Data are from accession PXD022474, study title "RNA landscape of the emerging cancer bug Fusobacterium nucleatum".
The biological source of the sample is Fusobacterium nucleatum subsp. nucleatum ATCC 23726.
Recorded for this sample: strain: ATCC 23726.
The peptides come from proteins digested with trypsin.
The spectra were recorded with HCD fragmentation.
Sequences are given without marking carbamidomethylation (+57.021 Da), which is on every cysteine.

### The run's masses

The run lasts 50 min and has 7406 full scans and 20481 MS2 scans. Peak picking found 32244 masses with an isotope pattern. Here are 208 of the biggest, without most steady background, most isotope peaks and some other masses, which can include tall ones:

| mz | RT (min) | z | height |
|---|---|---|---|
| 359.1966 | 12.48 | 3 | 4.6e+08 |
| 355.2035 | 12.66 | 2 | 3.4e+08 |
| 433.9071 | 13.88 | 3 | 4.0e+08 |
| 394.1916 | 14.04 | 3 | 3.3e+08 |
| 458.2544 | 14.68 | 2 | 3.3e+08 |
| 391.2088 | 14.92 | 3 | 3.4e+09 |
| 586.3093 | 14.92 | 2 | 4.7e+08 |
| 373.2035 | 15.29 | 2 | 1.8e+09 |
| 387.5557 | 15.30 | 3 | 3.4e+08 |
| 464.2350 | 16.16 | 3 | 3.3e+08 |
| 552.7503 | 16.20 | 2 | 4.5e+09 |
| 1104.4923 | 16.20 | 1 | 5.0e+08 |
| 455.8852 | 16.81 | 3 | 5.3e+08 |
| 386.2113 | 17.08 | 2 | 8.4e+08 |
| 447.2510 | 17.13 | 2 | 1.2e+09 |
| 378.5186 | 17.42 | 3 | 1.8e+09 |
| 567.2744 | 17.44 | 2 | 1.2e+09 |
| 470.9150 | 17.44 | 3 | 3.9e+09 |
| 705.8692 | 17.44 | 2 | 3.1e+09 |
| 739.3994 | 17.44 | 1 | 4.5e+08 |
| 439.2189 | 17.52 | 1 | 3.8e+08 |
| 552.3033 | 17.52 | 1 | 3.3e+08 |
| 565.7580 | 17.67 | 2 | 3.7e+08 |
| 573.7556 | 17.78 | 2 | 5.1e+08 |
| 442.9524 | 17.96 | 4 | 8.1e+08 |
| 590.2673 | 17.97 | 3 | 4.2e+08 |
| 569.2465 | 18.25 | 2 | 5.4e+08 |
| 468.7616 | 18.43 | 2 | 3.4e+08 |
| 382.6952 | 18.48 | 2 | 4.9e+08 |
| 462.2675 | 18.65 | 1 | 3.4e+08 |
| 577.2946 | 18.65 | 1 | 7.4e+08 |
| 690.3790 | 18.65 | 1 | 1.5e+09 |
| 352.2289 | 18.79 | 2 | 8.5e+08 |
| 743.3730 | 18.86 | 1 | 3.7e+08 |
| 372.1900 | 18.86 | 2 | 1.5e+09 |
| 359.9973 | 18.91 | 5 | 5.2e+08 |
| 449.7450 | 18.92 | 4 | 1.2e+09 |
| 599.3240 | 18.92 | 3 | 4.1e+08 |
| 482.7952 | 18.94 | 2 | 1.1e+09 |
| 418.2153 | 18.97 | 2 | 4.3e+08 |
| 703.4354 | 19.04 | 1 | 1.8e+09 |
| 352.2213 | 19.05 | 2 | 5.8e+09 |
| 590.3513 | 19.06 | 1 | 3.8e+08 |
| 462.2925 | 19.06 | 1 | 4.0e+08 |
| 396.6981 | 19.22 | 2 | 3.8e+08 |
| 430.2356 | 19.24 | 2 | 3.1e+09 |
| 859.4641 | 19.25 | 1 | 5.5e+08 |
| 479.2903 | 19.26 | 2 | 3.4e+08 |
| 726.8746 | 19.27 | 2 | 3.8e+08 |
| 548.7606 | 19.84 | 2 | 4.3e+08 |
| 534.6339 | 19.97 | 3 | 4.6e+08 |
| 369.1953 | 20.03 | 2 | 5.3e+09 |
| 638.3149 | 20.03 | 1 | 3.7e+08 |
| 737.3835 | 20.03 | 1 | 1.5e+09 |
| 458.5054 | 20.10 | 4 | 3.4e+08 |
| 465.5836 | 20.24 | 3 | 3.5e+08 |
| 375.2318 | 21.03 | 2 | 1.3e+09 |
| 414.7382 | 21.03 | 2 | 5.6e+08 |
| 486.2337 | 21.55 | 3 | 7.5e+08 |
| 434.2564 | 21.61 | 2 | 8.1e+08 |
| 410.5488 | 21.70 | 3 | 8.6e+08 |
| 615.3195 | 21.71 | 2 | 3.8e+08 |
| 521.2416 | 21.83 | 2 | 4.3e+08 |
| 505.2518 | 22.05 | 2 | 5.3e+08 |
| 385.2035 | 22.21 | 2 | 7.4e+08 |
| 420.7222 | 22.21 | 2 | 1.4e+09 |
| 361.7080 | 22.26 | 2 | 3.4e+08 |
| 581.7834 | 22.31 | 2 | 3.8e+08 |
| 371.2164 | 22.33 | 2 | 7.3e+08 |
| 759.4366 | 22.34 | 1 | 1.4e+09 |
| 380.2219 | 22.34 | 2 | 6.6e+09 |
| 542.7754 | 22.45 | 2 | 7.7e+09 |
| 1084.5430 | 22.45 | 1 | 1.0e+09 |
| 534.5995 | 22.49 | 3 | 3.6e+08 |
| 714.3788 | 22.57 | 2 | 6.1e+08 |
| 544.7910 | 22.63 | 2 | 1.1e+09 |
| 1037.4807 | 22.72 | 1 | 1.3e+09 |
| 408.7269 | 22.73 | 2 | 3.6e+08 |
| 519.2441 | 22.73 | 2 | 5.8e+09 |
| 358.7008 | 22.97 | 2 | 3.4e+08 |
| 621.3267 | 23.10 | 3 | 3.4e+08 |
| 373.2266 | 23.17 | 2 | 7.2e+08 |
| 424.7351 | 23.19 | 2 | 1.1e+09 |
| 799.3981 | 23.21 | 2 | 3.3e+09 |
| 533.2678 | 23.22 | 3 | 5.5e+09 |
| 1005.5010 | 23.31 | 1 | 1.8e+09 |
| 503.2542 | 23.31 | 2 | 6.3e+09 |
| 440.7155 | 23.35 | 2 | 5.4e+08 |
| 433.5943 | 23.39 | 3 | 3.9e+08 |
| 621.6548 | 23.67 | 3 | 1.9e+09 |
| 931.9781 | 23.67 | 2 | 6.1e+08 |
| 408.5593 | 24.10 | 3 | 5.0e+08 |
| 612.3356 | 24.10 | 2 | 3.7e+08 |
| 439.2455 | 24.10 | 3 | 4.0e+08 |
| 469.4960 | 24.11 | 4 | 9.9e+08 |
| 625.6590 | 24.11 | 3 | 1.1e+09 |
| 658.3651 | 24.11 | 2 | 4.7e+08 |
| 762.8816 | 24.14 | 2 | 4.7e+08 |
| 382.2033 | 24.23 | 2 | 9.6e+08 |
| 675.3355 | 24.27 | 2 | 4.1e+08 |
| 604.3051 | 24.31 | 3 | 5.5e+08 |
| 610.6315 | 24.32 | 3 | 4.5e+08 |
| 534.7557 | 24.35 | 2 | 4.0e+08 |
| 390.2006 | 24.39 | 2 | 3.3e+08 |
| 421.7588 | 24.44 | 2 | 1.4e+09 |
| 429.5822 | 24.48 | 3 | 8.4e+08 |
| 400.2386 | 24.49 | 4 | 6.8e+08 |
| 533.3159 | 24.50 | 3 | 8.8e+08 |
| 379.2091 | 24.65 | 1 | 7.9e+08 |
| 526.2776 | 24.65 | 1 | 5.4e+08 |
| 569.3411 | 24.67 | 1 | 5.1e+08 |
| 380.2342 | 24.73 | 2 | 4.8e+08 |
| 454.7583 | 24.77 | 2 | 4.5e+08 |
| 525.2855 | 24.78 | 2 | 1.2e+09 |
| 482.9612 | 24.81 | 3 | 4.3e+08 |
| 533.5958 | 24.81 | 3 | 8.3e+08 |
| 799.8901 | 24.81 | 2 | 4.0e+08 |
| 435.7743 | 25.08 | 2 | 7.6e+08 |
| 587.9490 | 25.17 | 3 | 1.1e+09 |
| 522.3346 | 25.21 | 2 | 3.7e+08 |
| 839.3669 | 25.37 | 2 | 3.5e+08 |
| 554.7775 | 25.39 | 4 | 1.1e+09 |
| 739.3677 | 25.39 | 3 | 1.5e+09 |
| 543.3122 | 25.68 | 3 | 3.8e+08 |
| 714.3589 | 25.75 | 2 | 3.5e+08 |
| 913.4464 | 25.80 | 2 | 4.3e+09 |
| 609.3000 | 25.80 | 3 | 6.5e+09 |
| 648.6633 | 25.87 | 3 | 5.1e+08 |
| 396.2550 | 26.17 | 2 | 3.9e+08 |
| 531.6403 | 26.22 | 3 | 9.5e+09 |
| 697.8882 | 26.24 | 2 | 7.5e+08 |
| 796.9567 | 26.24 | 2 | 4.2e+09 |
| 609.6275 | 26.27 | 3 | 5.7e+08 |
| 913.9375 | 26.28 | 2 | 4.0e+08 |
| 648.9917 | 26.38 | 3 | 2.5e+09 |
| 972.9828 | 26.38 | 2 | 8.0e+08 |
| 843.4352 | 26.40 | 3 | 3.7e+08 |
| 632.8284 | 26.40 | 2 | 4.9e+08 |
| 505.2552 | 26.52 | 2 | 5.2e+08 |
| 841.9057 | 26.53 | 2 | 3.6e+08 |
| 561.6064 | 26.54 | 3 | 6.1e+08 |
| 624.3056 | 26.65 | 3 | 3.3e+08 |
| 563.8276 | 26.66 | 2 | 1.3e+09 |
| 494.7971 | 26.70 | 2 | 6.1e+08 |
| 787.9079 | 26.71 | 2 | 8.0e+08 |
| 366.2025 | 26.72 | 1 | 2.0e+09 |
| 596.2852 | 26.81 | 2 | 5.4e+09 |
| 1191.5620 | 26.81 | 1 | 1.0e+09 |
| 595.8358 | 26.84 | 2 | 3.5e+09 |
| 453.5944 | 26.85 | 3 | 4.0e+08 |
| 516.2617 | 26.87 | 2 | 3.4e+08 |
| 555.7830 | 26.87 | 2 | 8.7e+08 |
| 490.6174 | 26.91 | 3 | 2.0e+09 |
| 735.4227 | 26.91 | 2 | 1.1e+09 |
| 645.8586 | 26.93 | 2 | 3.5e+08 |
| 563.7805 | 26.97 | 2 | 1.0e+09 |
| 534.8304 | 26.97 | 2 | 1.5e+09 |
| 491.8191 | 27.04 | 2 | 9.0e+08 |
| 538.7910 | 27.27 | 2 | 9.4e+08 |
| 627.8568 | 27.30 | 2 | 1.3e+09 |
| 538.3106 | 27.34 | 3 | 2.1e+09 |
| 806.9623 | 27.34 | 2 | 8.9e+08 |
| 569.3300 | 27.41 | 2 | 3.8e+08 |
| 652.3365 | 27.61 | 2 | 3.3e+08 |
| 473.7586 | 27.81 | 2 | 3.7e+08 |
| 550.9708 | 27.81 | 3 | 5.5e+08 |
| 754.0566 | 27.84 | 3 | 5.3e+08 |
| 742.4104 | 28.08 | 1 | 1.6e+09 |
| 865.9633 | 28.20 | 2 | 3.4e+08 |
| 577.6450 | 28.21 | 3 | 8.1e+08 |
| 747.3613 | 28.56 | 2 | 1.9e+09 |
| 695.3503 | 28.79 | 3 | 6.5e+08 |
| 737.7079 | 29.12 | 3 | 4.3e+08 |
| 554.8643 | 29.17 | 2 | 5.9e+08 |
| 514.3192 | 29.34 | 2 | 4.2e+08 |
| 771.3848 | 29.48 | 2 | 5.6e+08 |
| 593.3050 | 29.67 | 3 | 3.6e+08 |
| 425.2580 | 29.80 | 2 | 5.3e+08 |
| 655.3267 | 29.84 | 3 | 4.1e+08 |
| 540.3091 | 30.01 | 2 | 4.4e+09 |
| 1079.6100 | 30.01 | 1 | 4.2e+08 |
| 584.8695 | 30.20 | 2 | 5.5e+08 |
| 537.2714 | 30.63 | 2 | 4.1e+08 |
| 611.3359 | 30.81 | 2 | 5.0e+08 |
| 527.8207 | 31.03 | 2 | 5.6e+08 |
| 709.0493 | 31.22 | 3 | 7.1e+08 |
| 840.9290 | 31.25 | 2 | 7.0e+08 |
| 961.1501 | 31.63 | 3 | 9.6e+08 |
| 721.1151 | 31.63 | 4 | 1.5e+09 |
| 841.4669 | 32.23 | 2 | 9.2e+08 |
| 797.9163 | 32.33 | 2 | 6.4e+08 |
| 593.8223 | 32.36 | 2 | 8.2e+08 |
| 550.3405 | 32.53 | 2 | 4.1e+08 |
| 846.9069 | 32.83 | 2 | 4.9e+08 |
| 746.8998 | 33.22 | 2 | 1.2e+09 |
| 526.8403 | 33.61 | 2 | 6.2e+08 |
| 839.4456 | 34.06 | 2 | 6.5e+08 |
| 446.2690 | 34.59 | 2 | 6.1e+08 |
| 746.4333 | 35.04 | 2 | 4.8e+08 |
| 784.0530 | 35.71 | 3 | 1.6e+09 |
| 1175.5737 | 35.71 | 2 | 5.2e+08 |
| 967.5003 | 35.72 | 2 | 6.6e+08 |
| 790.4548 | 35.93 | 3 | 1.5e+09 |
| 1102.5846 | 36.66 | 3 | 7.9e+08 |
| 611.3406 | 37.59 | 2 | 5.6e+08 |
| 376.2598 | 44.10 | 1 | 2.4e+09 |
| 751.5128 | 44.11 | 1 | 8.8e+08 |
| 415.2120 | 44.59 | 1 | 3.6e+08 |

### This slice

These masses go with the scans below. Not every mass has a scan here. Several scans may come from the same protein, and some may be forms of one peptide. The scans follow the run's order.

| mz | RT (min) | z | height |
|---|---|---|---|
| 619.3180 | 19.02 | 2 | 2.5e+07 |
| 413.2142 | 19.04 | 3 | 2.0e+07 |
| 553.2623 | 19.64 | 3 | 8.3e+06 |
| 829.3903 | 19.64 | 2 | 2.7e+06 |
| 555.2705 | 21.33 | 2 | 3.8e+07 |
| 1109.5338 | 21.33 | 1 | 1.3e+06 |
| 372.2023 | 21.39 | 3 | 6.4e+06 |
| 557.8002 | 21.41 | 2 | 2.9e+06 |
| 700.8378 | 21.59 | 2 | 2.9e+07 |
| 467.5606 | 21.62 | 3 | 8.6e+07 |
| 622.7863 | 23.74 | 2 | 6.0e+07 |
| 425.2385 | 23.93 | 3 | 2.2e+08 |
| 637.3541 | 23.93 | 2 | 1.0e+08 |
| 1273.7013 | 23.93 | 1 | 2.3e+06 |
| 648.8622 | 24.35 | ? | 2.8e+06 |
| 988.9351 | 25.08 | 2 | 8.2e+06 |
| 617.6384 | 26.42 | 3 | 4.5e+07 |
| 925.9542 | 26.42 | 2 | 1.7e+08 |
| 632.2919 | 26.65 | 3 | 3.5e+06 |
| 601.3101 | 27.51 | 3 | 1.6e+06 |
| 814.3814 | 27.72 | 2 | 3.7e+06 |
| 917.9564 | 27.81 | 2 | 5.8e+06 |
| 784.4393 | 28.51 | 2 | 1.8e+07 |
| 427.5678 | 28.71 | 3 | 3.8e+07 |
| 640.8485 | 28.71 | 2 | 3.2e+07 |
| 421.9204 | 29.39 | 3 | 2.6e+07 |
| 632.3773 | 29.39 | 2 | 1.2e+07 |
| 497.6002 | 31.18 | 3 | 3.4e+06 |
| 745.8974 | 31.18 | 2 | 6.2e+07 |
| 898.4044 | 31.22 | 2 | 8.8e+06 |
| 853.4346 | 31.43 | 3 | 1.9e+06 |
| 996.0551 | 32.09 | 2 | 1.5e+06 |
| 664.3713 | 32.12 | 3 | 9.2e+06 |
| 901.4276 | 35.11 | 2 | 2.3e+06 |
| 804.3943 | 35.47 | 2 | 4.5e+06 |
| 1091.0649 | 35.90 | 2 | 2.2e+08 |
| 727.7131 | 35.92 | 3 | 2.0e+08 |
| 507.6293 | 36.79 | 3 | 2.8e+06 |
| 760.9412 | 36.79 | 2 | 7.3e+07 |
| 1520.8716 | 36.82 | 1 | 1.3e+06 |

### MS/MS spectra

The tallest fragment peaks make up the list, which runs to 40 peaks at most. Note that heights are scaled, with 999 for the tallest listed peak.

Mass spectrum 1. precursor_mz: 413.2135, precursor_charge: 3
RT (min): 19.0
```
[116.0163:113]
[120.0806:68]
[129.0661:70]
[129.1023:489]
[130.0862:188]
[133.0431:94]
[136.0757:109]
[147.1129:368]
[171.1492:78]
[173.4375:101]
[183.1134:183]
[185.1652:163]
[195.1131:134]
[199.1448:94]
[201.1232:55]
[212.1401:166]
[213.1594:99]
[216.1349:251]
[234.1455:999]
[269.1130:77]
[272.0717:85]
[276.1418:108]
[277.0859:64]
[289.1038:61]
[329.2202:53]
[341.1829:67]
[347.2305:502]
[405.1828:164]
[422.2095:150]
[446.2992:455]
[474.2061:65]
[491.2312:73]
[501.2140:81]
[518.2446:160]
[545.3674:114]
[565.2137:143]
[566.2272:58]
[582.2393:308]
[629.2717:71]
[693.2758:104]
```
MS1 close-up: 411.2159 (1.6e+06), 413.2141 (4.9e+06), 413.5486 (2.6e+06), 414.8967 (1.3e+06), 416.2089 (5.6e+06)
Fragment matches:
129.10 y1-H2O
130.09 y1-NH3
133.04 Imm-C(cam)
147.11 y1
171.15 int VV-CO
183.11 int LS-H2O
185.17 int VL-CO
199.14 int VV
201.12 int LS
212.14 b2-CH4SO
213.16 int VL
216.13 y2-H2O
234.15 y2
276.14 b2
277.09 int M[+15.9949]E
329.22 y3-H2O
341.18 b3-CH4SO
347.23 y3
405.18 b3
446.30 y4
501.21 b4-CH4SO
545.37 y5
565.21 b4
629.27 b5-CH4SO
693.28 b5
Best hit: KM[+15.9949]ECQVVLSK 0.99
From: Oxidoreductase, NAD-binding domain protein (wlbA, D5RFG6)

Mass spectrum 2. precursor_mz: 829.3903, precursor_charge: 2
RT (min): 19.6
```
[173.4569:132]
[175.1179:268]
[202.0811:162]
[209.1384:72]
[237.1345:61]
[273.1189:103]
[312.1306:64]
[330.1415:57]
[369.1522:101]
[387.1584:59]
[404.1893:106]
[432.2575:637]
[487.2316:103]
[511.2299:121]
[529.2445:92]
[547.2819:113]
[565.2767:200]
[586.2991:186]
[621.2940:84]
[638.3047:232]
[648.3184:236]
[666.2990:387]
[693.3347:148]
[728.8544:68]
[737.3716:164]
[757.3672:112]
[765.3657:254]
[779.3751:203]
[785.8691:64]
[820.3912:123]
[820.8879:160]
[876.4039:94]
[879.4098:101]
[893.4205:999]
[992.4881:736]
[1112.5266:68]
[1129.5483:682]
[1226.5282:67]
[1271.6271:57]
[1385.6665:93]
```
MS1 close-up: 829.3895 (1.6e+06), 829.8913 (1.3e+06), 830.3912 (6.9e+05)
Fragment matches:
175.12 y1
209.14 int HV-CO
237.13 int HV
273.12 int SGAG
432.26 y4
511.23 b7-H2O
529.24 b7
547.28 y5
565.28 y10²⁺
638.30 a8
666.30 b8
737.37 a9
765.37 b9
779.38 y7
820.39 precursor-H2O²⁺
820.89 precursor-NH3²⁺
879.41 b10
893.42 y8
992.49 y9
1112.53 y10-NH3
1129.55 y10
1226.53 b13
Best hit: ASGAGGQHVNMTDSAVR 0.75; else ASGGAGQHVNMTDSAVR 0.20
From: Peptide chain release factor 2 (prfB, A0ABN5J3X0), if the peptide is right

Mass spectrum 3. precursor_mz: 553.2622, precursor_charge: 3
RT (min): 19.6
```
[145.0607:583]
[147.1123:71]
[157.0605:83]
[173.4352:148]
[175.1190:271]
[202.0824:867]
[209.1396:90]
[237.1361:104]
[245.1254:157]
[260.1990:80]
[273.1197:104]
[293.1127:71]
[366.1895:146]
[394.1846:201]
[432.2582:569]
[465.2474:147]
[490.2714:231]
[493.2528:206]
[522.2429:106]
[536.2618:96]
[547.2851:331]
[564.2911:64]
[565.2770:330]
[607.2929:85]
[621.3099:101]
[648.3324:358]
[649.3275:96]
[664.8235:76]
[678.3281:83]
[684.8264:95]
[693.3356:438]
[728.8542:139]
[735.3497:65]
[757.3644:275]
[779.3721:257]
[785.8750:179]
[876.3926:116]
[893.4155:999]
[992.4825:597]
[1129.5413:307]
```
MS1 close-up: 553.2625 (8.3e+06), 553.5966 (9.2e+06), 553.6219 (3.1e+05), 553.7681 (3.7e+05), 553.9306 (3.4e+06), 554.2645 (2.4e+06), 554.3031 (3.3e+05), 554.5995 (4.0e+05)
Fragment matches:
145.06 int SG
175.12 y1
209.14 int HV-CO
237.14 int HV
273.12 int SGAG
432.26 y4
547.29 y5
565.28 y10²⁺
648.33 y6
779.37 y7
876.39 y8-NH3
893.42 y8
992.48 y9
1129.54 y10
Best hit: ASGAGGQHVNMTDSAVR 0.95
From: Peptide chain release factor 2 (prfB, A0ABN5J3X0)

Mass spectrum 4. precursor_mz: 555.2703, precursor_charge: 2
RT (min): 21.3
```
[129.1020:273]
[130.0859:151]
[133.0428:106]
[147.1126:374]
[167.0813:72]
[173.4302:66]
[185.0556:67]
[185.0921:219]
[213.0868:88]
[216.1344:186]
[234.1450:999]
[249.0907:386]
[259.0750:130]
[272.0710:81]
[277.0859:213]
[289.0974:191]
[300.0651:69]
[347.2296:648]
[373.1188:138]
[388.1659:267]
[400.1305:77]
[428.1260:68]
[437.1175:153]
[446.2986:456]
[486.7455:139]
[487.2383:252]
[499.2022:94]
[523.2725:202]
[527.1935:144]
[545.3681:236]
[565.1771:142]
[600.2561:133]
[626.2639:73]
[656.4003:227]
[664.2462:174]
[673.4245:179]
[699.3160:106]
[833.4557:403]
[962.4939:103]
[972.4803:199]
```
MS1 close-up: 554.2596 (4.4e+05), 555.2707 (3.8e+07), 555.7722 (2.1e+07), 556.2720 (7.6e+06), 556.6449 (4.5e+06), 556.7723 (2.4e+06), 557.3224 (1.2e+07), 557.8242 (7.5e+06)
Against scan 1, this peptide measures about 128.09 Da lighter. The peaks in common include that scan's y1, y2, y3, y4 and y5. Moved by the same mass: scan 1's b3 to 277.09 (b2 here), b4 to 437.12 (b3 here), b5 to 565.18 (b4 here).
Fragment matches:
129.10 y1-H2O
130.09 y1-NH3
133.04 Imm-C(cam)
147.11 y1
213.09 b2-CH4SO
216.13 y2-H2O
234.15 y2
249.09 a2
259.08 b2-H2O
277.09 b2
289.10 int CQ
347.23 y3
373.12 b3-CH4SO
388.17 int CQV
437.12 b3
446.30 y4
487.24 int CQVV
523.27 precursor-CH4SO²⁺
545.37 y5
565.18 b4
656.40 y6-NH3
664.25 b5
673.42 y6
699.32 b6-CH4SO
833.46 y7
962.49 y8
Best hit: M[+15.9949]ECQVVLSK 0.99
From: Oxidoreductase, NAD-binding domain protein (wlbA, D5RFG6)

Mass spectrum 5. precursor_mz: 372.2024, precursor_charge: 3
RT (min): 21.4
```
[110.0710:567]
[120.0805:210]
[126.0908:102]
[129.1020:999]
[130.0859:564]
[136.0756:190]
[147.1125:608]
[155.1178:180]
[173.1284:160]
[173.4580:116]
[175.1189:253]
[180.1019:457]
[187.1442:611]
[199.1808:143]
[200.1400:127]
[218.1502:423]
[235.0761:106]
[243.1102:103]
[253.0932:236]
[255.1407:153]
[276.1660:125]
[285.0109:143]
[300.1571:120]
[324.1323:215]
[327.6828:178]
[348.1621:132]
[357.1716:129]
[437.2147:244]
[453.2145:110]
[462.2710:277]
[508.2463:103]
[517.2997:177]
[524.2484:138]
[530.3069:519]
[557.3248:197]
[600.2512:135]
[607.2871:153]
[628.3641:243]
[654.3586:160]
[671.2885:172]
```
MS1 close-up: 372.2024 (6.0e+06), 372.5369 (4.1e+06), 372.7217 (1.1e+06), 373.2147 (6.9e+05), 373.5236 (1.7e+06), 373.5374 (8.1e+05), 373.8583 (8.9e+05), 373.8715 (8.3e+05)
Fragment matches:
110.07 Imm-H
129.10 y1-H2O
130.09 y1-NH3
147.11 y1
200.14 y2-H2O
218.15 y2
300.16 int DAI
324.13 int HDA
327.68 y6²⁺
348.16 b3
357.17 b6²⁺
437.21 int LHDA
517.30 y5
654.36 y6
Best hit: IM[+15.9949]SLHDAIAK 0.99
From: Glutaconate CoA-transferase subunit A (gctA, D5RC25)

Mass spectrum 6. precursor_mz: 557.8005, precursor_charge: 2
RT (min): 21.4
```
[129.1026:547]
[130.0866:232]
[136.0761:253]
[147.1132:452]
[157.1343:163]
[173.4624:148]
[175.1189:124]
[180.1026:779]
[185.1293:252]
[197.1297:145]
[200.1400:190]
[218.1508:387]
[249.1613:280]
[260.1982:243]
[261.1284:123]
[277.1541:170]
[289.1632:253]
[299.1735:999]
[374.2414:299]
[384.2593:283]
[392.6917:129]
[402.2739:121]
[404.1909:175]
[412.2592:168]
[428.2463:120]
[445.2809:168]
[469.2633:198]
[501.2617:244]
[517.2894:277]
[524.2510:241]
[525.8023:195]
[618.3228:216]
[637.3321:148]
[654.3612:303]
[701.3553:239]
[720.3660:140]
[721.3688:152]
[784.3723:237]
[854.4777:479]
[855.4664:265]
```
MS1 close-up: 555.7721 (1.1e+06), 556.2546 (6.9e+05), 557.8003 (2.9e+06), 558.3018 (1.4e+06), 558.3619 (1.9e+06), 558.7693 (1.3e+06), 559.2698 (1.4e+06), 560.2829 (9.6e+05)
Same neutral mass as scan 5, at another charge and at about the same time. The peaks in common include scan 5's y1, y2 and y6.
Fragment matches:
129.10 y1-H2O
130.09 y1-NH3
147.11 y1
197.13 b2-CH4SO
200.14 y2-H2O
218.15 y2
261.13 b2
392.69 b7²⁺
402.27 y4
469.26 y9-CH4SO²⁺
501.26 y9²⁺
525.80 precursor-CH4SO²⁺
637.33 y6-NH3
654.36 y6
784.37 b7
854.48 y8
Best hit: IM[+15.9949]SLHDAIAK 0.99
From: Glutaconate CoA-transferase subunit A (gctA, D5RC25)

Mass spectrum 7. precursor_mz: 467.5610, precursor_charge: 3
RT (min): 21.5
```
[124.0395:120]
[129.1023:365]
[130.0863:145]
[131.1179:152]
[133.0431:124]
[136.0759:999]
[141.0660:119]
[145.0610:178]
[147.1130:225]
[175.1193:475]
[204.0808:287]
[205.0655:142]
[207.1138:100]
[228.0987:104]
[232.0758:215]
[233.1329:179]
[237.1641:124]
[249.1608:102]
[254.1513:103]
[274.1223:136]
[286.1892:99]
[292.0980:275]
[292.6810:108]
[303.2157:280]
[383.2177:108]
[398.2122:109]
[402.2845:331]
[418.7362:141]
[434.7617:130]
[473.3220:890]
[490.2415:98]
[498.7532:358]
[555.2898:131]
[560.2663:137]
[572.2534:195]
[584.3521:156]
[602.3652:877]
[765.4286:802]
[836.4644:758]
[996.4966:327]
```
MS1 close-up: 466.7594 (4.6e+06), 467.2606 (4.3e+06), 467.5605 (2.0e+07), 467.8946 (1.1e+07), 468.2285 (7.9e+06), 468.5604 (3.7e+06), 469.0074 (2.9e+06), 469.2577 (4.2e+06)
Fragment matches:
133.04 Imm-C(cam)
136.08 Imm-Y
145.06 b2
175.12 y1
204.08 int CA-CO
205.07 int GM[+15.9949]
228.10 b3-CH4SO
232.08 int CA
237.16 y4²⁺
274.12 int LC
286.19 y2-NH3
292.10 b3
292.68 y5-H2O²⁺
303.22 y2
383.22 y6²⁺
402.28 y3
418.74 y7²⁺
473.32 y4
490.24 y8-NH3²⁺
498.75 y8²⁺
555.29 y9²⁺
572.25 b6-CH4SO
584.35 y5-H2O
602.37 y5
765.43 y6
836.46 y7
996.50 y8
Best hit: SGM[+15.9949]LCAYEAVKR 0.99
From: L-erythro-3,5-diaminohexanoate dehydrogenase (kdd, Q8RHX3)

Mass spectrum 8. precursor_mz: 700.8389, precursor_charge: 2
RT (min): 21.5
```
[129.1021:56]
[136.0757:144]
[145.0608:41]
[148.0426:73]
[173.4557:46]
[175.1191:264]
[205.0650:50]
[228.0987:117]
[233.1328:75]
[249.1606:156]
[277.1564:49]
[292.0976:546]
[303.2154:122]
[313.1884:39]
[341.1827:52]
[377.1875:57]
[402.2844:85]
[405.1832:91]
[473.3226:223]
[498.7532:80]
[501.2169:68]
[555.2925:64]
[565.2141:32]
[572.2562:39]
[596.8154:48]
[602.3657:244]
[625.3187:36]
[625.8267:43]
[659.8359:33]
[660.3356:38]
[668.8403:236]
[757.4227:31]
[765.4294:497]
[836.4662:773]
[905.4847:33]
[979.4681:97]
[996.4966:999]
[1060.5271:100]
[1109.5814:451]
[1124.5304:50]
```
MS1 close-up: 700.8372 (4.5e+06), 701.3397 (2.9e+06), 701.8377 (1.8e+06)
Same neutral mass as scan 7, in a different charge state and at about the same time. The peaks in common include that scan's y3, y4, y5, y6, y7, y8, y8²⁺ and y9²⁺.
Fragment matches:
136.08 Imm-Y
145.06 b2
175.12 y1
205.07 int GM[+15.9949]
228.10 b3-CH4SO
292.10 b3
303.22 y2
341.18 b4-CH4SO
377.19 a4
402.28 y3
405.18 b4
473.32 y4
498.75 y8²⁺
501.22 b5-CH4SO
555.29 y9²⁺
565.21 b5
572.26 b6-CH4SO
602.37 y5
668.84 precursor-CH4SO²⁺
765.43 y6
836.47 y7
979.47 y8-NH3
996.50 y8
1109.58 y9
Best hit: SGM[+15.9949]LCAYEAVKR 0.99
From: L-erythro-3,5-diaminohexanoate dehydrogenase (kdd, Q8RHX3)

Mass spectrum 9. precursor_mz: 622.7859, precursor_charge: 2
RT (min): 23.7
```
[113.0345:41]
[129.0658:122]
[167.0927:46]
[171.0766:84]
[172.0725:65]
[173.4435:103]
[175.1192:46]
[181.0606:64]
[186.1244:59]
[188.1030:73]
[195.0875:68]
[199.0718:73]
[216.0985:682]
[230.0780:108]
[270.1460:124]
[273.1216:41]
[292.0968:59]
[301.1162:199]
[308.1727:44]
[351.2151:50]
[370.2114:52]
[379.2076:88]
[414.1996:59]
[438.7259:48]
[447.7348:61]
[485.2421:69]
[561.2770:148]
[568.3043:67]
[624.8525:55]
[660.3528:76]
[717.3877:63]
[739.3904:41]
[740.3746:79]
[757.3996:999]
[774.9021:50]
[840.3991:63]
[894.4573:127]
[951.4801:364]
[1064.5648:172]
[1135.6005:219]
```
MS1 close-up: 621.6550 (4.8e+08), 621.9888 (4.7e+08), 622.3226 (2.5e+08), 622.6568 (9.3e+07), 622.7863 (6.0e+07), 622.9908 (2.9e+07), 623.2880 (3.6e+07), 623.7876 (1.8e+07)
Fragment matches:
292.10 b3
840.40 y7
Best hit: SGM[+15.9949]LCAYEAVK 0.60; else none of these 0.40
From: L-erythro-3,5-diaminohexanoate dehydrogenase (kdd, Q8RHX3), if the peptide is right

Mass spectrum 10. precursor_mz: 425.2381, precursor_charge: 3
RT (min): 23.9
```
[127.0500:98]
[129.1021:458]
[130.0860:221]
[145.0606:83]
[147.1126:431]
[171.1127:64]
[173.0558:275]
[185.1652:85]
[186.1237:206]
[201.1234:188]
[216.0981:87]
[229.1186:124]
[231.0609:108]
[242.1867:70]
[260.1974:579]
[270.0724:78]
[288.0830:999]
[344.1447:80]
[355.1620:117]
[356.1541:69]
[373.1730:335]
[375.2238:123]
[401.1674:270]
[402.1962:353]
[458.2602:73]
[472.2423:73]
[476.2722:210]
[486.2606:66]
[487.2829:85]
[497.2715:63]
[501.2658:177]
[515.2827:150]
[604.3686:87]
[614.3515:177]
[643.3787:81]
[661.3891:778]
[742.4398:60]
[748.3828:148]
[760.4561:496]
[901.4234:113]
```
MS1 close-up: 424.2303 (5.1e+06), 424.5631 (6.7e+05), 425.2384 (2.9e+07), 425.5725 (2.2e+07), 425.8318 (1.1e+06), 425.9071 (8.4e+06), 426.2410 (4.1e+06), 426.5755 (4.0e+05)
Fragment matches:
129.10 y1-H2O
130.09 y1-NH3
145.06 int GD-CO
147.11 y1
171.11 b2
173.06 int GD
186.12 int GK
201.12 int DL-CO
229.12 int DL
231.06 int DD
242.19 y2-H2O
260.20 y2
288.08 int GDD
344.14 int DDL
373.17 a4
375.22 y3
401.17 b4
402.20 int GKTD
458.26 y4-H2O
476.27 y4
604.37 y5
643.38 y6-H2O
661.39 y6
742.44 y7-H2O
760.46 y7
Best hit: IGDDLVGKTDLK 0.99
From: L-erythro-3,5-diaminohexanoate dehydrogenase (kdd, Q8RHX3)

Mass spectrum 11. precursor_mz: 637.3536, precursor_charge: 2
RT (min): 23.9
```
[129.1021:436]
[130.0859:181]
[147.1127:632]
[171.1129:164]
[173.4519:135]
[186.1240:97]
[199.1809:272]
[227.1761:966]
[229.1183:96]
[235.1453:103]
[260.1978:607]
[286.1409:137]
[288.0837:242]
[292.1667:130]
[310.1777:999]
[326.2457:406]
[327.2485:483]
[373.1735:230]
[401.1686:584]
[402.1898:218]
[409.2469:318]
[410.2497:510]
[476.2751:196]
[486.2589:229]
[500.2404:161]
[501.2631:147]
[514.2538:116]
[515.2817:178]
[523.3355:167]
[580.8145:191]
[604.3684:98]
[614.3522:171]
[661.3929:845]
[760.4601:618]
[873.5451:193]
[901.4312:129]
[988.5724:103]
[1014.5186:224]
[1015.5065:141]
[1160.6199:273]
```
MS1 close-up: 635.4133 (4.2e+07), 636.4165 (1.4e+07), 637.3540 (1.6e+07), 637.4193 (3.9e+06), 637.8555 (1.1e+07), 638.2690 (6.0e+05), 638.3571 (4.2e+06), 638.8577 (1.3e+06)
Same neutral mass as scan 10, at another charge and at about the same time. Shared peaks include that scan's b2, b4, y1, y2, y4, y5, y6 and y7.
Fragment matches:
129.10 y1-H2O
130.09 y1-NH3
147.11 y1
171.11 b2
186.12 int GK
229.12 int DL
260.20 y2
286.14 b3
288.08 int GDD
373.17 a4
401.17 b4
476.28 y4
486.26 a5
514.25 b5
580.81 y11²⁺
604.37 y5
661.39 y6
760.46 y7
873.55 y8
988.57 y9
1014.52 b10
1160.62 y11
Best hit: IGDDLVGKTDLK 0.99
From: L-erythro-3,5-diaminohexanoate dehydrogenase (kdd, Q8RHX3)

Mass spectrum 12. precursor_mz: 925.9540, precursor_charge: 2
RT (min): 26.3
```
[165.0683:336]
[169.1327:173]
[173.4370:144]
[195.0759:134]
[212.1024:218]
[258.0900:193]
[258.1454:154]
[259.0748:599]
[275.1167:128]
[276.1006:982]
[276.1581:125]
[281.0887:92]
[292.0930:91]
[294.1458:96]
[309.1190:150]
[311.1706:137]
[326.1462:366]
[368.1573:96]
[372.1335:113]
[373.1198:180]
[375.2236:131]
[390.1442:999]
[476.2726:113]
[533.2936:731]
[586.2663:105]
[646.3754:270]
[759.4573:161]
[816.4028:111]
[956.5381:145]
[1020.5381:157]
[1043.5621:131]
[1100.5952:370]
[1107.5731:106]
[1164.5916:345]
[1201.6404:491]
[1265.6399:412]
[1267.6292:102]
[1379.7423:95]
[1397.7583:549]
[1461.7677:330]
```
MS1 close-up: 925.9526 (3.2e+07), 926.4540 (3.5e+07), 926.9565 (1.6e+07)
Fragment matches:
212.10 b2-CH4SO
258.09 b2-H2O
258.15 y2-H2O
259.07 b2-NH3
276.10 b2
276.16 y2
311.17 int NPV
326.15 b3-CH4SO
372.13 b3-H2O
373.12 b3-NH3
375.22 y3
390.14 b3
476.27 y4
533.29 y5
586.27 b5
646.38 y6
759.46 y7
956.54 y10-CH4SO
1020.54 y10
1100.60 y12-CH4SO
1107.57 y11
1164.59 y12
1201.64 y13-CH4SO
1265.64 y13
1397.76 y15-CH4SO
1461.77 y15
Best hit: M[+15.9949]QNPVTGSGGM[+15.9949]LIGTVEK 0.99
From: L-erythro-3,5-diaminohexanoate dehydrogenase (kdd, Q8RHX3)

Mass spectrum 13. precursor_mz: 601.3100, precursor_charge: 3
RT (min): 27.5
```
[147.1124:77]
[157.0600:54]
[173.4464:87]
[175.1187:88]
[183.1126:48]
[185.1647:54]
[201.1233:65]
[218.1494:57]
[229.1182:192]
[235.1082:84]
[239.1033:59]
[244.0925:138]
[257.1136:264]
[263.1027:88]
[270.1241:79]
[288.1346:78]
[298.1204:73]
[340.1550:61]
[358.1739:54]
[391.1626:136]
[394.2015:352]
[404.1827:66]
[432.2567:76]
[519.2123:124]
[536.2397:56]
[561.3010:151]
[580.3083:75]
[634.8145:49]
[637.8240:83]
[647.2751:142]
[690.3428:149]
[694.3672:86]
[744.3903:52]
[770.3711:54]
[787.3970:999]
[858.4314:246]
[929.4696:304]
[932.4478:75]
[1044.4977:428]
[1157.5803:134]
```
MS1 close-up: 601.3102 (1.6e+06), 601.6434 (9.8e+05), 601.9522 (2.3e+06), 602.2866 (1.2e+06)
Fragment matches:
147.11 y1
201.12 y2-NH3
218.15 y2
288.13 a2
298.12 b2-H2O
580.31 y10²⁺
637.82 y11²⁺
694.37 y12²⁺
932.45 y8
Best hit: EWVIDVKDHEGYLAK 0.90
From: Glutaconate CoA-transferase subunit A (gctA, D5RC25)

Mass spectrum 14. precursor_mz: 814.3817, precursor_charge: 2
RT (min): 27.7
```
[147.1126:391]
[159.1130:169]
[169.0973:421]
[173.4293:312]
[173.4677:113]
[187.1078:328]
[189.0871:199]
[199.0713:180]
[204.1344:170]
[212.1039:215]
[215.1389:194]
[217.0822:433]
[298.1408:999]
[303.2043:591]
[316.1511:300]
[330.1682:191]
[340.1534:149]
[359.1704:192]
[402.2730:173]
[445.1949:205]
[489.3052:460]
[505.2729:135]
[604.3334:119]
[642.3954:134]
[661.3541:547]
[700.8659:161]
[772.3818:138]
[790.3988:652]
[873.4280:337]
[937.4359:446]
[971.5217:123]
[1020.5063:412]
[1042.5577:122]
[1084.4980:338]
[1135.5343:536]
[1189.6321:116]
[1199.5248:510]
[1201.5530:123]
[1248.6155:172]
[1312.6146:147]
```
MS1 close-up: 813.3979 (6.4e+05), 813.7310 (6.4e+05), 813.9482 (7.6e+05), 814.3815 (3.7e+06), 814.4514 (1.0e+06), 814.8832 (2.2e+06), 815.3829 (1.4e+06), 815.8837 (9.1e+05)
Fragment matches:
147.11 y1
159.11 a2
169.10 b2-H2O
187.11 b2
189.09 int SE-CO
199.07 int SE-H2O
217.08 int SE
298.14 b3-H2O
303.20 y3
316.15 b3
330.17 int SEL
402.27 y4
445.19 int SELD
489.31 y5
604.33 y6
661.35 y7
772.38 y8-H2O
790.40 y8
937.44 y9
1020.51 y10-CH4SO
1084.50 y10
1135.53 y11-CH4SO
1199.52 y11
1248.62 y12-CH4SO
1312.61 y12
Best hit: VSELDFM[+15.9949]EGDSVGVK 0.99
From: Peptide chain release factor 2 (prfB, A0ABN5J3X0)

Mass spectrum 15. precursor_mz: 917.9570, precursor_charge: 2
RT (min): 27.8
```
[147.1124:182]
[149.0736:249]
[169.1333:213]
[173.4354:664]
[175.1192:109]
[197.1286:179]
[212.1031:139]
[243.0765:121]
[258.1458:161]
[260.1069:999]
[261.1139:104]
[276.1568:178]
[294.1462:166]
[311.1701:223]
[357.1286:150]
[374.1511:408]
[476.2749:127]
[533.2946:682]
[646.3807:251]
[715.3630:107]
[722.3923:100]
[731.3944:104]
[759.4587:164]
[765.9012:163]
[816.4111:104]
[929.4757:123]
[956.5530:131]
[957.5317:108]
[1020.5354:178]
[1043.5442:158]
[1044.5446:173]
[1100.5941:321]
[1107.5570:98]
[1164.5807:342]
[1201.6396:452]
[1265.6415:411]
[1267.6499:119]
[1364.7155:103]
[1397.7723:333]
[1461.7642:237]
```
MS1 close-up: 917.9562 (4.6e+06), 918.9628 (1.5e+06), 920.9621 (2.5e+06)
Against scan 12, the neutral mass is about 15.99 Da lighter. Shared peaks include scan 12's y5, y6, y7, y10, y11, y12, y13 and y15. Shifted by that mass: scan 12's b2 to 260.11, b3 to 374.15.
Fragment matches:
147.11 y1
169.13 int PV-CO
197.13 int PV
212.10 int NP
243.08 b2-NH3
258.15 y2-H2O
260.11 b2
276.16 y2
311.17 int NPV
357.13 b3-NH3
374.15 b3
476.27 y4
533.29 y5
646.38 y6
722.39 y15-H2O²⁺
731.39 y15²⁺
759.46 y7
1020.54 y10
1100.59 y12-CH4SO
1107.56 y11
1164.58 y12
1201.64 y13-CH4SO
1265.64 y13
1364.72 y14
1397.77 y15-CH4SO
1461.76 y15
Best hit: MQNPVTGSGGM[+15.9949]LIGTVEK 0.99
From: L-erythro-3,5-diaminohexanoate dehydrogenase (kdd, Q8RHX3)

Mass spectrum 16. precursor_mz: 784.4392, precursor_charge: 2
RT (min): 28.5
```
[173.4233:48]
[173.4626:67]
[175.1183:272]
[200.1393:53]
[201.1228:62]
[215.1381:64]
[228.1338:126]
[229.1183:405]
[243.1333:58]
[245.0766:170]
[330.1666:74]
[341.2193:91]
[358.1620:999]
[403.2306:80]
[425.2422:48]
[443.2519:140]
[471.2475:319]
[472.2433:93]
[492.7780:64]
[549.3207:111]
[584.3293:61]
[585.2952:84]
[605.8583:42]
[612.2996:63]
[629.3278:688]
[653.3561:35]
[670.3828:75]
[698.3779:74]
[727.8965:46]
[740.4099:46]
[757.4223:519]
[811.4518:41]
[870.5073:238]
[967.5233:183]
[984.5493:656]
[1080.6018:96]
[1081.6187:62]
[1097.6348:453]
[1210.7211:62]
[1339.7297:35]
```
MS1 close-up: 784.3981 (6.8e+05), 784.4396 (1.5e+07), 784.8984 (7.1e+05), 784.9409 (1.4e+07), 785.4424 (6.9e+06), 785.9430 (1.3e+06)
Fragment matches:
175.12 y1
200.14 int IN-CO
201.12 a2
215.14 int EI-CO
228.13 int IN
229.12 b2
243.13 int EI
245.08 int DE
330.17 a3
341.22 int IIN
358.16 b3
403.23 y3
443.25 a4
471.25 b4
492.78 y8²⁺
549.32 y9²⁺
584.33 b5
605.86 y10²⁺
612.30 y5-NH3
629.33 y5
670.38 y11²⁺
698.38 b6
727.90 y12²⁺
757.42 y6
811.45 b7
870.51 y7
967.52 y8-NH3
984.55 y8
1080.60 y9-NH3
1097.63 y9
1210.72 y10
Best hit: IDEIINIKPEIDR 0.99
From: L-erythro-3,5-diaminohexanoate dehydrogenase (kdd, Q8RHX3)

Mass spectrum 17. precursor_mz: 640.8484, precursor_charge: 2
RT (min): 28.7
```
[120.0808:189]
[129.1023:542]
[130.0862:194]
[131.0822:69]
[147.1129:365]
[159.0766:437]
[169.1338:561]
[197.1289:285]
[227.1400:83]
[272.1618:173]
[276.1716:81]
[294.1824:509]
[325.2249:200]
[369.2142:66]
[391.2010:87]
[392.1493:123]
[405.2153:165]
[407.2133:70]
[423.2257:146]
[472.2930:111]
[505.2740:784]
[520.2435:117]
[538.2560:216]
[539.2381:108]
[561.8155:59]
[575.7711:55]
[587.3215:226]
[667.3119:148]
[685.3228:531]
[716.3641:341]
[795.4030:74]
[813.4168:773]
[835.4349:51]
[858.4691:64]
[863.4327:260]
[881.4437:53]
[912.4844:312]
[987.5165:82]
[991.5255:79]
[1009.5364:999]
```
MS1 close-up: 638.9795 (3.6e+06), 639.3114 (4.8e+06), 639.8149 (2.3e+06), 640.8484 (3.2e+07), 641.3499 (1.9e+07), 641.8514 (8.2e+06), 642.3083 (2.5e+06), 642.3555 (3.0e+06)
Fragment matches:
120.08 Imm-F
129.10 y1-H2O
130.09 y1-NH3
131.08 a2
147.11 y1
159.08 b2
169.13 int PV-CO
197.13 int PV
272.16 b3
276.17 y2-H2O
294.18 y2
325.22 int PVK
369.21 b4
391.20 int KFD
392.15 int FDE
405.22 y3-H2O
407.21 y6²⁺
423.23 y3
472.29 int PVKF
505.27 y8²⁺
520.24 y4-H2O
538.26 y4
561.82 y9²⁺
587.32 int PVKFD
667.31 y5-H2O
685.32 y5
716.36 int PVKFDE
795.40 y6-H2O
813.42 y6
858.47 b8
912.48 y7
987.52 b9
991.53 y8-H2O
1009.54 y8
Best hit: TGLPVKFDEFK 0.99
From: Oxidoreductase, NAD-binding domain protein (wlbA, D5RFG6)

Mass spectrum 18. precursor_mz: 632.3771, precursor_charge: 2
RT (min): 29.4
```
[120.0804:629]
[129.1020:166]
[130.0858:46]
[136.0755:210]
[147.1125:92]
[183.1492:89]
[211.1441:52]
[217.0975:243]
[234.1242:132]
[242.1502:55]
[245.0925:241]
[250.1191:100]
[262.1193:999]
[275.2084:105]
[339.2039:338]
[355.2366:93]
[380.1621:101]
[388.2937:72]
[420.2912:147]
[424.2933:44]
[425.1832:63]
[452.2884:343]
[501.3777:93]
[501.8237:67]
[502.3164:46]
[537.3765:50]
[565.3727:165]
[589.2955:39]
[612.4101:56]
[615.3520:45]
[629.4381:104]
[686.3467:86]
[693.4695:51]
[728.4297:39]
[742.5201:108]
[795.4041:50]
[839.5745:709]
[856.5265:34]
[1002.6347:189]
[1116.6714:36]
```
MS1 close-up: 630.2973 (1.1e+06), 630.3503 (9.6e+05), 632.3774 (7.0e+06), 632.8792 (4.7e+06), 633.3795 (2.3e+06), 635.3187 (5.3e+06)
Fragment matches:
120.08 Imm-F
129.10 y1-H2O
130.09 y1-NH3
136.08 Imm-Y
147.11 y1
183.15 int PI-CO
211.14 int PI
234.12 a2
242.15 int IQ
245.09 b2-NH3
262.12 b2
275.21 y2
339.20 int PIQ
355.24 int IQL
388.29 y3
420.29 y7²⁺
425.18 b3
452.29 int PIQL
501.38 y4
501.82 y8²⁺
565.37 int PIQLL
612.41 y5-NH3
629.44 y5
693.47 int PIQLLK
742.52 y6
839.57 y7
1002.63 y8
1116.67 y9
Best hit: FNYPIQLLKK 0.99
From: Oxidoreductase, NAD-binding domain protein (wlbA, D5RFG6)

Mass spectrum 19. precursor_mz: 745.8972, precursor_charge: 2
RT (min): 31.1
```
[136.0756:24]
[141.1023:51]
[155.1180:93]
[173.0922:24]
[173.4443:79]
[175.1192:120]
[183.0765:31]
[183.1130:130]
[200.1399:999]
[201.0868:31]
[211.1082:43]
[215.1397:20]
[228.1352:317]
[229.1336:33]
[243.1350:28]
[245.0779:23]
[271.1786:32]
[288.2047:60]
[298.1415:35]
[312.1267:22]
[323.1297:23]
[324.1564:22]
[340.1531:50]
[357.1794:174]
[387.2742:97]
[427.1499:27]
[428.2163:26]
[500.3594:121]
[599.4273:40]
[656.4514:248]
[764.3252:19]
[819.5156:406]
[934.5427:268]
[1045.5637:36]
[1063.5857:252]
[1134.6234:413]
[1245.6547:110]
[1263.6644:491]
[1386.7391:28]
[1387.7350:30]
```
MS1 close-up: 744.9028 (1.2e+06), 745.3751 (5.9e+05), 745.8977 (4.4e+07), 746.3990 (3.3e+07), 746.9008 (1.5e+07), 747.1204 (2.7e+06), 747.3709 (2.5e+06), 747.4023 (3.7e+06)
Fragment matches:
136.08 Imm-Y
173.09 int EA-CO
175.12 y1
183.08 int EA-H2O
200.14 a2
201.09 int EA
211.11 b2-NH3
215.14 int IE-CO
228.14 b2
243.14 int IE
245.08 int ED
271.18 y2-NH3
288.20 y2
340.15 b3-NH3
357.18 b3
387.27 y3
428.22 b4
500.36 y4
599.43 y5
656.45 y6
819.52 y7
934.54 y8
1063.59 y9
1134.62 y10
1245.65 y11-H2O
1263.66 y11
Best hit: NIEAEDYGVIVIR 0.99
From: Oxidoreductase, NAD-binding domain protein (wlbA, D5RFG6)

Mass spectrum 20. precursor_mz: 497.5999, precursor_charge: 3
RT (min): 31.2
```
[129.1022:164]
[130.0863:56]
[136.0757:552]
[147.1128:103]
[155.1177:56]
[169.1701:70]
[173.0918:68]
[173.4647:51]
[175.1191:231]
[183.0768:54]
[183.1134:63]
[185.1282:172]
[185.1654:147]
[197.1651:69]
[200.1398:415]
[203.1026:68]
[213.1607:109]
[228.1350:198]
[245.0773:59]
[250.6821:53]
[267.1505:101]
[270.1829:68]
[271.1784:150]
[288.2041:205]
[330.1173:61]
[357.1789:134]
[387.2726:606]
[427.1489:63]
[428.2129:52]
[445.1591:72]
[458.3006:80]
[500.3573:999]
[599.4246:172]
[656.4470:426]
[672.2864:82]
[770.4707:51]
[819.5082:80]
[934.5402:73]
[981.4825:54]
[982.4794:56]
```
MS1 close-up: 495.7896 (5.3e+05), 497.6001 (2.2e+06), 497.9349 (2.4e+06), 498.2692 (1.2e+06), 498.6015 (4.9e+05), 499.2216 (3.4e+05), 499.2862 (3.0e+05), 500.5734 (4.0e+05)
Same neutral mass as scan 19, at another charge and at about the same time. Shared peaks include scan 19's y1, y2, y3, y4, y5, y6, y7 and y8.
Fragment matches:
136.08 Imm-Y
175.12 y1
185.17 int VI-CO
200.14 a2
213.16 int VI
228.14 b2
245.08 int ED
250.68 y4²⁺
270.18 int GVI
271.18 y2-NH3
288.20 y2
357.18 b3
387.27 y3
428.21 b4
445.16 int EAED
500.36 y4
599.42 y5
656.45 y6
672.29 b6
819.51 y7
934.54 y8
Best hit: NIEAEDYGVIVIR 0.99
From: Oxidoreductase, NAD-binding domain protein (wlbA, D5RFG6)

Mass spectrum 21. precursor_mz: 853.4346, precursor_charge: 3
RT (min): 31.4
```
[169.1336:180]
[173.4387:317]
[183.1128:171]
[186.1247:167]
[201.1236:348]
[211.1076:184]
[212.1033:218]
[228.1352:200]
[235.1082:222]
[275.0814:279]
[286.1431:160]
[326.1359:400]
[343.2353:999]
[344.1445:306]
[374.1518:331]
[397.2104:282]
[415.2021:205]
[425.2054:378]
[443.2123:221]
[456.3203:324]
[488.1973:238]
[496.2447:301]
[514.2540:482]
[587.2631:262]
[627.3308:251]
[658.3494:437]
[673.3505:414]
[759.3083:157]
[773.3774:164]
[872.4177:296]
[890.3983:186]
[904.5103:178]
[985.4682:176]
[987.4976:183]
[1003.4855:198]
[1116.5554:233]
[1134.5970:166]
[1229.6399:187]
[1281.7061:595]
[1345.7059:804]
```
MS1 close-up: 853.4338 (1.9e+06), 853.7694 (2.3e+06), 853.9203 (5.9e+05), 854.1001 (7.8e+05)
Fragment matches:
201.12 a2
211.11 b2-H2O
212.10 int PN
228.14 int IN
275.08 int NC
326.14 b3-H2O
343.24 y3
344.14 b3
425.21 b4-H2O
443.21 b4
456.32 y4
496.24 b5-H2O
514.25 b5
627.33 b6
673.35 y12²⁺
904.51 y8
1134.60 y10
1281.71 y12-CH4SO
1345.71 y12
Best hit: EVDVAINCVNVPNTEM[+15.9949]STILPVK 0.90
From: L-erythro-3,5-diaminohexanoate dehydrogenase (kdd, Q8RHX3)

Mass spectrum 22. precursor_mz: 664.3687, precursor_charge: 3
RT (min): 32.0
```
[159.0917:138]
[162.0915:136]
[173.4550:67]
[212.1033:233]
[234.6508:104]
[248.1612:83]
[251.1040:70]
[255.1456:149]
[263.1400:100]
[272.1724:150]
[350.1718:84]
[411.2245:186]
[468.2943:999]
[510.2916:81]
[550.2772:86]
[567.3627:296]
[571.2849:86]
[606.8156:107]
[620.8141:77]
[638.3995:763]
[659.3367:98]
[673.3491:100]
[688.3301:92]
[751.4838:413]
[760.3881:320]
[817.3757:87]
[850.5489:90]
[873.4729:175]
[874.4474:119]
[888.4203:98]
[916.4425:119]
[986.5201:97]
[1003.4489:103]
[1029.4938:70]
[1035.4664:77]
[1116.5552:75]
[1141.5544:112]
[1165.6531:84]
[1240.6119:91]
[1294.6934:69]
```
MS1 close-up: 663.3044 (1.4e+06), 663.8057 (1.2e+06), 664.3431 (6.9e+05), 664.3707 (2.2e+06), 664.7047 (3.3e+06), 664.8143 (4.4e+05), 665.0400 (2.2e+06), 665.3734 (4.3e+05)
Fragment matches:
212.10 int PN
234.65 y4²⁺
255.15 y2-NH3
272.17 y2
468.29 y4
567.36 y5
571.28 b10²⁺
620.81 b11²⁺
638.40 y6
688.33 int PFKEGE
751.48 y7
850.55 y8
1141.55 b10
1165.65 y11
1240.61 b11
1294.69 y12
Best hit: IPNPFKEGEEVIAVPVPR 0.90
From: Glutaconate CoA-transferase subunit A (gctA, D5RC25)

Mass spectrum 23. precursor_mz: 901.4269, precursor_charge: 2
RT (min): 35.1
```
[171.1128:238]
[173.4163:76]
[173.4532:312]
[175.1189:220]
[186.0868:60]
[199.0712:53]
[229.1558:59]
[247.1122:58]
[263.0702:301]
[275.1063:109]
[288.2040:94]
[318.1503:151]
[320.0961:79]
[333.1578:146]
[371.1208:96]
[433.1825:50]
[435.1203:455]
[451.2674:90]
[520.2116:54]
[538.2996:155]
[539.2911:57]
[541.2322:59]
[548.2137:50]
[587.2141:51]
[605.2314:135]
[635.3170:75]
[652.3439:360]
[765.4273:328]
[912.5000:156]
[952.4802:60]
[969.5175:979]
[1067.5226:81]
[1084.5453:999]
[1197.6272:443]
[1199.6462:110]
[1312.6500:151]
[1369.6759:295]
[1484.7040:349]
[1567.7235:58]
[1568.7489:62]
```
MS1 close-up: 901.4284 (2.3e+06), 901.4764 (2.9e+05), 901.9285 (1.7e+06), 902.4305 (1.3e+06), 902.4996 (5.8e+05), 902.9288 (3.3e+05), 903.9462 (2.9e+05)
Fragment matches:
171.11 b2
175.12 y1
247.11 int VM[+15.9949]
263.07 int M[+15.9949]D
288.20 y2
318.15 b3
435.12 int M[+15.9949]DGD
451.27 y3
538.30 y4
587.21 b6-H2O
605.23 b6
635.32 y5-NH3
652.34 y5
765.43 y6
912.50 y7
969.52 y8
1067.52 y9-NH3
1084.55 y9
1197.63 y10
1312.65 y11
1369.68 y12
1484.70 y13
Best hit: AVM[+15.9949]DGDIDGFINSYLR 0.99
From: Peptide chain release factor 2 (prfB, A0ABN5J3X0)

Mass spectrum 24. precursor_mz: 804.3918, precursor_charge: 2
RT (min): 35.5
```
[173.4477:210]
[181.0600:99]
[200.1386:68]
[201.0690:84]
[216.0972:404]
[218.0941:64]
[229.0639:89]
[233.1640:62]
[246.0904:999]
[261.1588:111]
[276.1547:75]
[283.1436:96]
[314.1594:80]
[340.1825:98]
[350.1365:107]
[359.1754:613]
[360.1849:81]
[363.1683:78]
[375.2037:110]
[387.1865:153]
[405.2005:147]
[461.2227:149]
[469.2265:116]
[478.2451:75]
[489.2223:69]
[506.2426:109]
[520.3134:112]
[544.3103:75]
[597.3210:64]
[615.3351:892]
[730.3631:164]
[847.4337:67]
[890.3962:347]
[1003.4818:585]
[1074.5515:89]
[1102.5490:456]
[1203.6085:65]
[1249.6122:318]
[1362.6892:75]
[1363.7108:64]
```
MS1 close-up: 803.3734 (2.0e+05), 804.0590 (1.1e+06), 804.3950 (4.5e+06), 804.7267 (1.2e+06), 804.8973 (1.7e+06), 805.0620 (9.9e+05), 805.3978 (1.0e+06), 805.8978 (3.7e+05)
Fragment matches:
218.09 a2
229.06 b2-NH3
233.16 int LF-CO
246.09 b2
261.16 int LF
276.15 y2
359.18 b3
375.20 int NLF
387.19 y3-H2O
405.20 y3
469.23 int PIEE
489.22 b4-NH3
506.24 b4
597.32 y5-H2O
615.34 y5
730.36 y6
890.40 y7
1003.48 y8
1102.55 y9
1203.61 b10
1249.61 y10
1362.69 y11
Best hit: MNLFVLCDPIEEK 0.99
From: Oxidoreductase, NAD-binding domain protein (wlbA, D5RFG6)

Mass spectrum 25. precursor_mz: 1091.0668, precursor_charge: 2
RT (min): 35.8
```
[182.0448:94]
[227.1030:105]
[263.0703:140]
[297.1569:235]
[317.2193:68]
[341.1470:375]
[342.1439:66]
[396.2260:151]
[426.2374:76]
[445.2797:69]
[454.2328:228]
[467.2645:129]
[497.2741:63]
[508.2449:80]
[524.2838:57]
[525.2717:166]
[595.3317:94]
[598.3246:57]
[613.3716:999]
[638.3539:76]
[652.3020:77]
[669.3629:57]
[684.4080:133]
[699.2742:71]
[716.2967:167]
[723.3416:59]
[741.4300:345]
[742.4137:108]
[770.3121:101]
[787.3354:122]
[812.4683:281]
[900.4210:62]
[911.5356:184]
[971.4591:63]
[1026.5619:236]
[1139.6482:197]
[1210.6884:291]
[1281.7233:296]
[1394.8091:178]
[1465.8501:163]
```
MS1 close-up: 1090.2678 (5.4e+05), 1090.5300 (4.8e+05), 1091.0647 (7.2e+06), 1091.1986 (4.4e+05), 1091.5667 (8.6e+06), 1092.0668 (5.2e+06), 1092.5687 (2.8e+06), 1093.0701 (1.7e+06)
Fragment matches:
227.10 int PE
263.07 b2
297.16 int PAQ
317.22 y3
341.15 int PEN
396.23 int PAQV
445.28 y4
454.23 int PENL
467.26 int PAQVA
525.27 int PENLA
613.37 y6
638.35 int PENLAL
652.30 b6-CH4SO
684.41 y7
699.27 b6-NH3
716.30 b6
741.43 y8
770.31 b7-NH3
787.34 b7
812.47 y9
900.42 b8
911.54 y10
971.46 b9
1026.56 y11
1139.65 y12
1210.69 y13
1281.72 y14
1394.81 y15
1465.85 y16
Best hit: DM[+15.9949]PENLALAALDVAGAPAQVAK 0.99
From: L-erythro-3,5-diaminohexanoate dehydrogenase (kdd, Q8RHX3)

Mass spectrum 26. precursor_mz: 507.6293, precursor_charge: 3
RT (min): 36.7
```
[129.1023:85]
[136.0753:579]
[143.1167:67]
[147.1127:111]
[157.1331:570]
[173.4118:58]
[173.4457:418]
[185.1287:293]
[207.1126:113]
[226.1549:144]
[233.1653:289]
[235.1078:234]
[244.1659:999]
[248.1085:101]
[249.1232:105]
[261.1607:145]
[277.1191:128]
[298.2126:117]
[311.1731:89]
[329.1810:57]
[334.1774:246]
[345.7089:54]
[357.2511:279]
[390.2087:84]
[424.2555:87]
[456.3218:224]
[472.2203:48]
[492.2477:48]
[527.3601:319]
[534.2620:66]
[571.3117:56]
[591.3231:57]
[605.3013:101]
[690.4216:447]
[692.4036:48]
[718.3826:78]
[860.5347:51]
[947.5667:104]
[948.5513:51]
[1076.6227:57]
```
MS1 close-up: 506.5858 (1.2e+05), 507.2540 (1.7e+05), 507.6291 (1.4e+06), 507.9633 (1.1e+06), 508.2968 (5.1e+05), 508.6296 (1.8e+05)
Fragment matches:
129.10 y1-H2O
136.08 Imm-Y
147.11 y1
157.13 a2
185.13 b2
207.11 int YA-CO
226.15 y2-H2O
233.17 int LF-CO
235.11 int YA
244.17 y2
249.12 int FE-CO
261.16 int LF
277.12 int FE
298.21 b3
334.18 int GIY
345.71 y6²⁺
357.25 y3
456.32 y4
527.36 y5
690.42 y6
718.38 b7
860.53 y8
947.57 y9
Best hit: AILFESGIYAVLPK 0.99
From: L-erythro-3,5-diaminohexanoate dehydrogenase (kdd, Q8RHX3)

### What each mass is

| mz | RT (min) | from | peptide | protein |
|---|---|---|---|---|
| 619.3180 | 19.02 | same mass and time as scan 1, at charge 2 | KM[+15.9949]ECQVVLSK | wlbA |
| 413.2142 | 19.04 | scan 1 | KM[+15.9949]ECQVVLSK | wlbA |
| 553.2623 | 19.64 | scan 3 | ASGAGGQHVNMTDSAVR | prfB |
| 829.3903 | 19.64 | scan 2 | ASGAGGQHVNMTDSAVR (uncertain) | prfB, if the peptide is right |
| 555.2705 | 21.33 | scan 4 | M[+15.9949]ECQVVLSK | wlbA |
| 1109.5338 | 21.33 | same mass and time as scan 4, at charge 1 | M[+15.9949]ECQVVLSK | wlbA |
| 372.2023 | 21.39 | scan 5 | IM[+15.9949]SLHDAIAK | gctA |
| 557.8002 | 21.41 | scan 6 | IM[+15.9949]SLHDAIAK | gctA |
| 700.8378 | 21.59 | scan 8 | SGM[+15.9949]LCAYEAVKR | kdd |
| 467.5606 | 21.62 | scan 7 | SGM[+15.9949]LCAYEAVKR | kdd |
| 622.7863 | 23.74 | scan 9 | SGM[+15.9949]LCAYEAVK (uncertain) | kdd, if the peptide is right |
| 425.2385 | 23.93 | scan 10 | IGDDLVGKTDLK | kdd |
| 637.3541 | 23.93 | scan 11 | IGDDLVGKTDLK | kdd |
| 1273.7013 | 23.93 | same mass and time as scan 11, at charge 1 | IGDDLVGKTDLK | kdd |
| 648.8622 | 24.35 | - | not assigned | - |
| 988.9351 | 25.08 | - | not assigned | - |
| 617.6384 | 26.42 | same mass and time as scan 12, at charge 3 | M[+15.9949]QNPVTGSGGM[+15.9949]LIGTVEK | kdd |
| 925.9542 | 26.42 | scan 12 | M[+15.9949]QNPVTGSGGM[+15.9949]LIGTVEK | kdd |
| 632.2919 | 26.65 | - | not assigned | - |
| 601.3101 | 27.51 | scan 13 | EWVIDVKDHEGYLAK | gctA |
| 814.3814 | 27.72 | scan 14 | VSELDFM[+15.9949]EGDSVGVK | prfB |
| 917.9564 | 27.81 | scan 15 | MQNPVTGSGGM[+15.9949]LIGTVEK | kdd |
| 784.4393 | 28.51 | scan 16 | IDEIINIKPEIDR | kdd |
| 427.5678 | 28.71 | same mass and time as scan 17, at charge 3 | TGLPVKFDEFK | wlbA |
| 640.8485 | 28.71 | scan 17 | TGLPVKFDEFK | wlbA |
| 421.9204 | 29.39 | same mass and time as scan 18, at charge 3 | FNYPIQLLKK | wlbA |
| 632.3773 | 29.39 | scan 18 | FNYPIQLLKK | wlbA |
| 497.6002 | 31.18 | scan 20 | NIEAEDYGVIVIR | wlbA |
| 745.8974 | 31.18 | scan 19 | NIEAEDYGVIVIR | wlbA |
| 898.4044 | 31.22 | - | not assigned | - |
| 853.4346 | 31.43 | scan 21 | EVDVAINCVNVPNTEM[+15.9949]STILPVK | kdd |
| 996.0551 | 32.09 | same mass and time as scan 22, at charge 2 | IPNPFKEGEEVIAVPVPR | gctA |
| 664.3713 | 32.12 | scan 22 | IPNPFKEGEEVIAVPVPR | gctA |
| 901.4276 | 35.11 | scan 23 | AVM[+15.9949]DGDIDGFINSYLR | prfB |
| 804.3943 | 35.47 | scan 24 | MNLFVLCDPIEEK | wlbA |
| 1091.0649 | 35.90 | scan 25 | DM[+15.9949]PENLALAALDVAGAPAQVAK | kdd |
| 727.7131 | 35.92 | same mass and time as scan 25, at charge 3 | DM[+15.9949]PENLALAALDVAGAPAQVAK | kdd |
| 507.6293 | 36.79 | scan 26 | AILFESGIYAVLPK | kdd |
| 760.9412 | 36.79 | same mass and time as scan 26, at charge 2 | AILFESGIYAVLPK | kdd |
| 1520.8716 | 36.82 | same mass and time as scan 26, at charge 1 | AILFESGIYAVLPK | kdd |

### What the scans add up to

- Scans 1, 4, 17, 18, 19, 20 and 24: 6 peptides of Oxidoreductase, NAD-binding domain protein (wlbA, D5RFG6). These scans cover residues 27-39, 50-59, 133-142, 216-228 and 340-350 of its 359 residues.
- Scans 3, 14 and 23: 3 peptides of Peptide chain release factor 2 (prfB, A0ABN5J3X0). These scans cover residues 145-159, 228-244 and 330-345 of its 350 residues. Scan 2 may belong here too.
- Scans 5, 6, 13 and 22: 3 peptides of Glutaconate CoA-transferase subunit A (gctA, D5RC25). These scans cover residues 4-13, 156-173 and 281-295 of its 321 residues.
- Scans 7, 8, 10, 11, 12, 15, 16, 21, 25 and 26: 7 peptides of L-erythro-3,5-diaminohexanoate dehydrogenase (kdd, Q8RHX3). These scans cover residues 79-108, 126-138, 145-180, 197-208 and 260-282 of its 345 residues. Scan 9 may belong here too.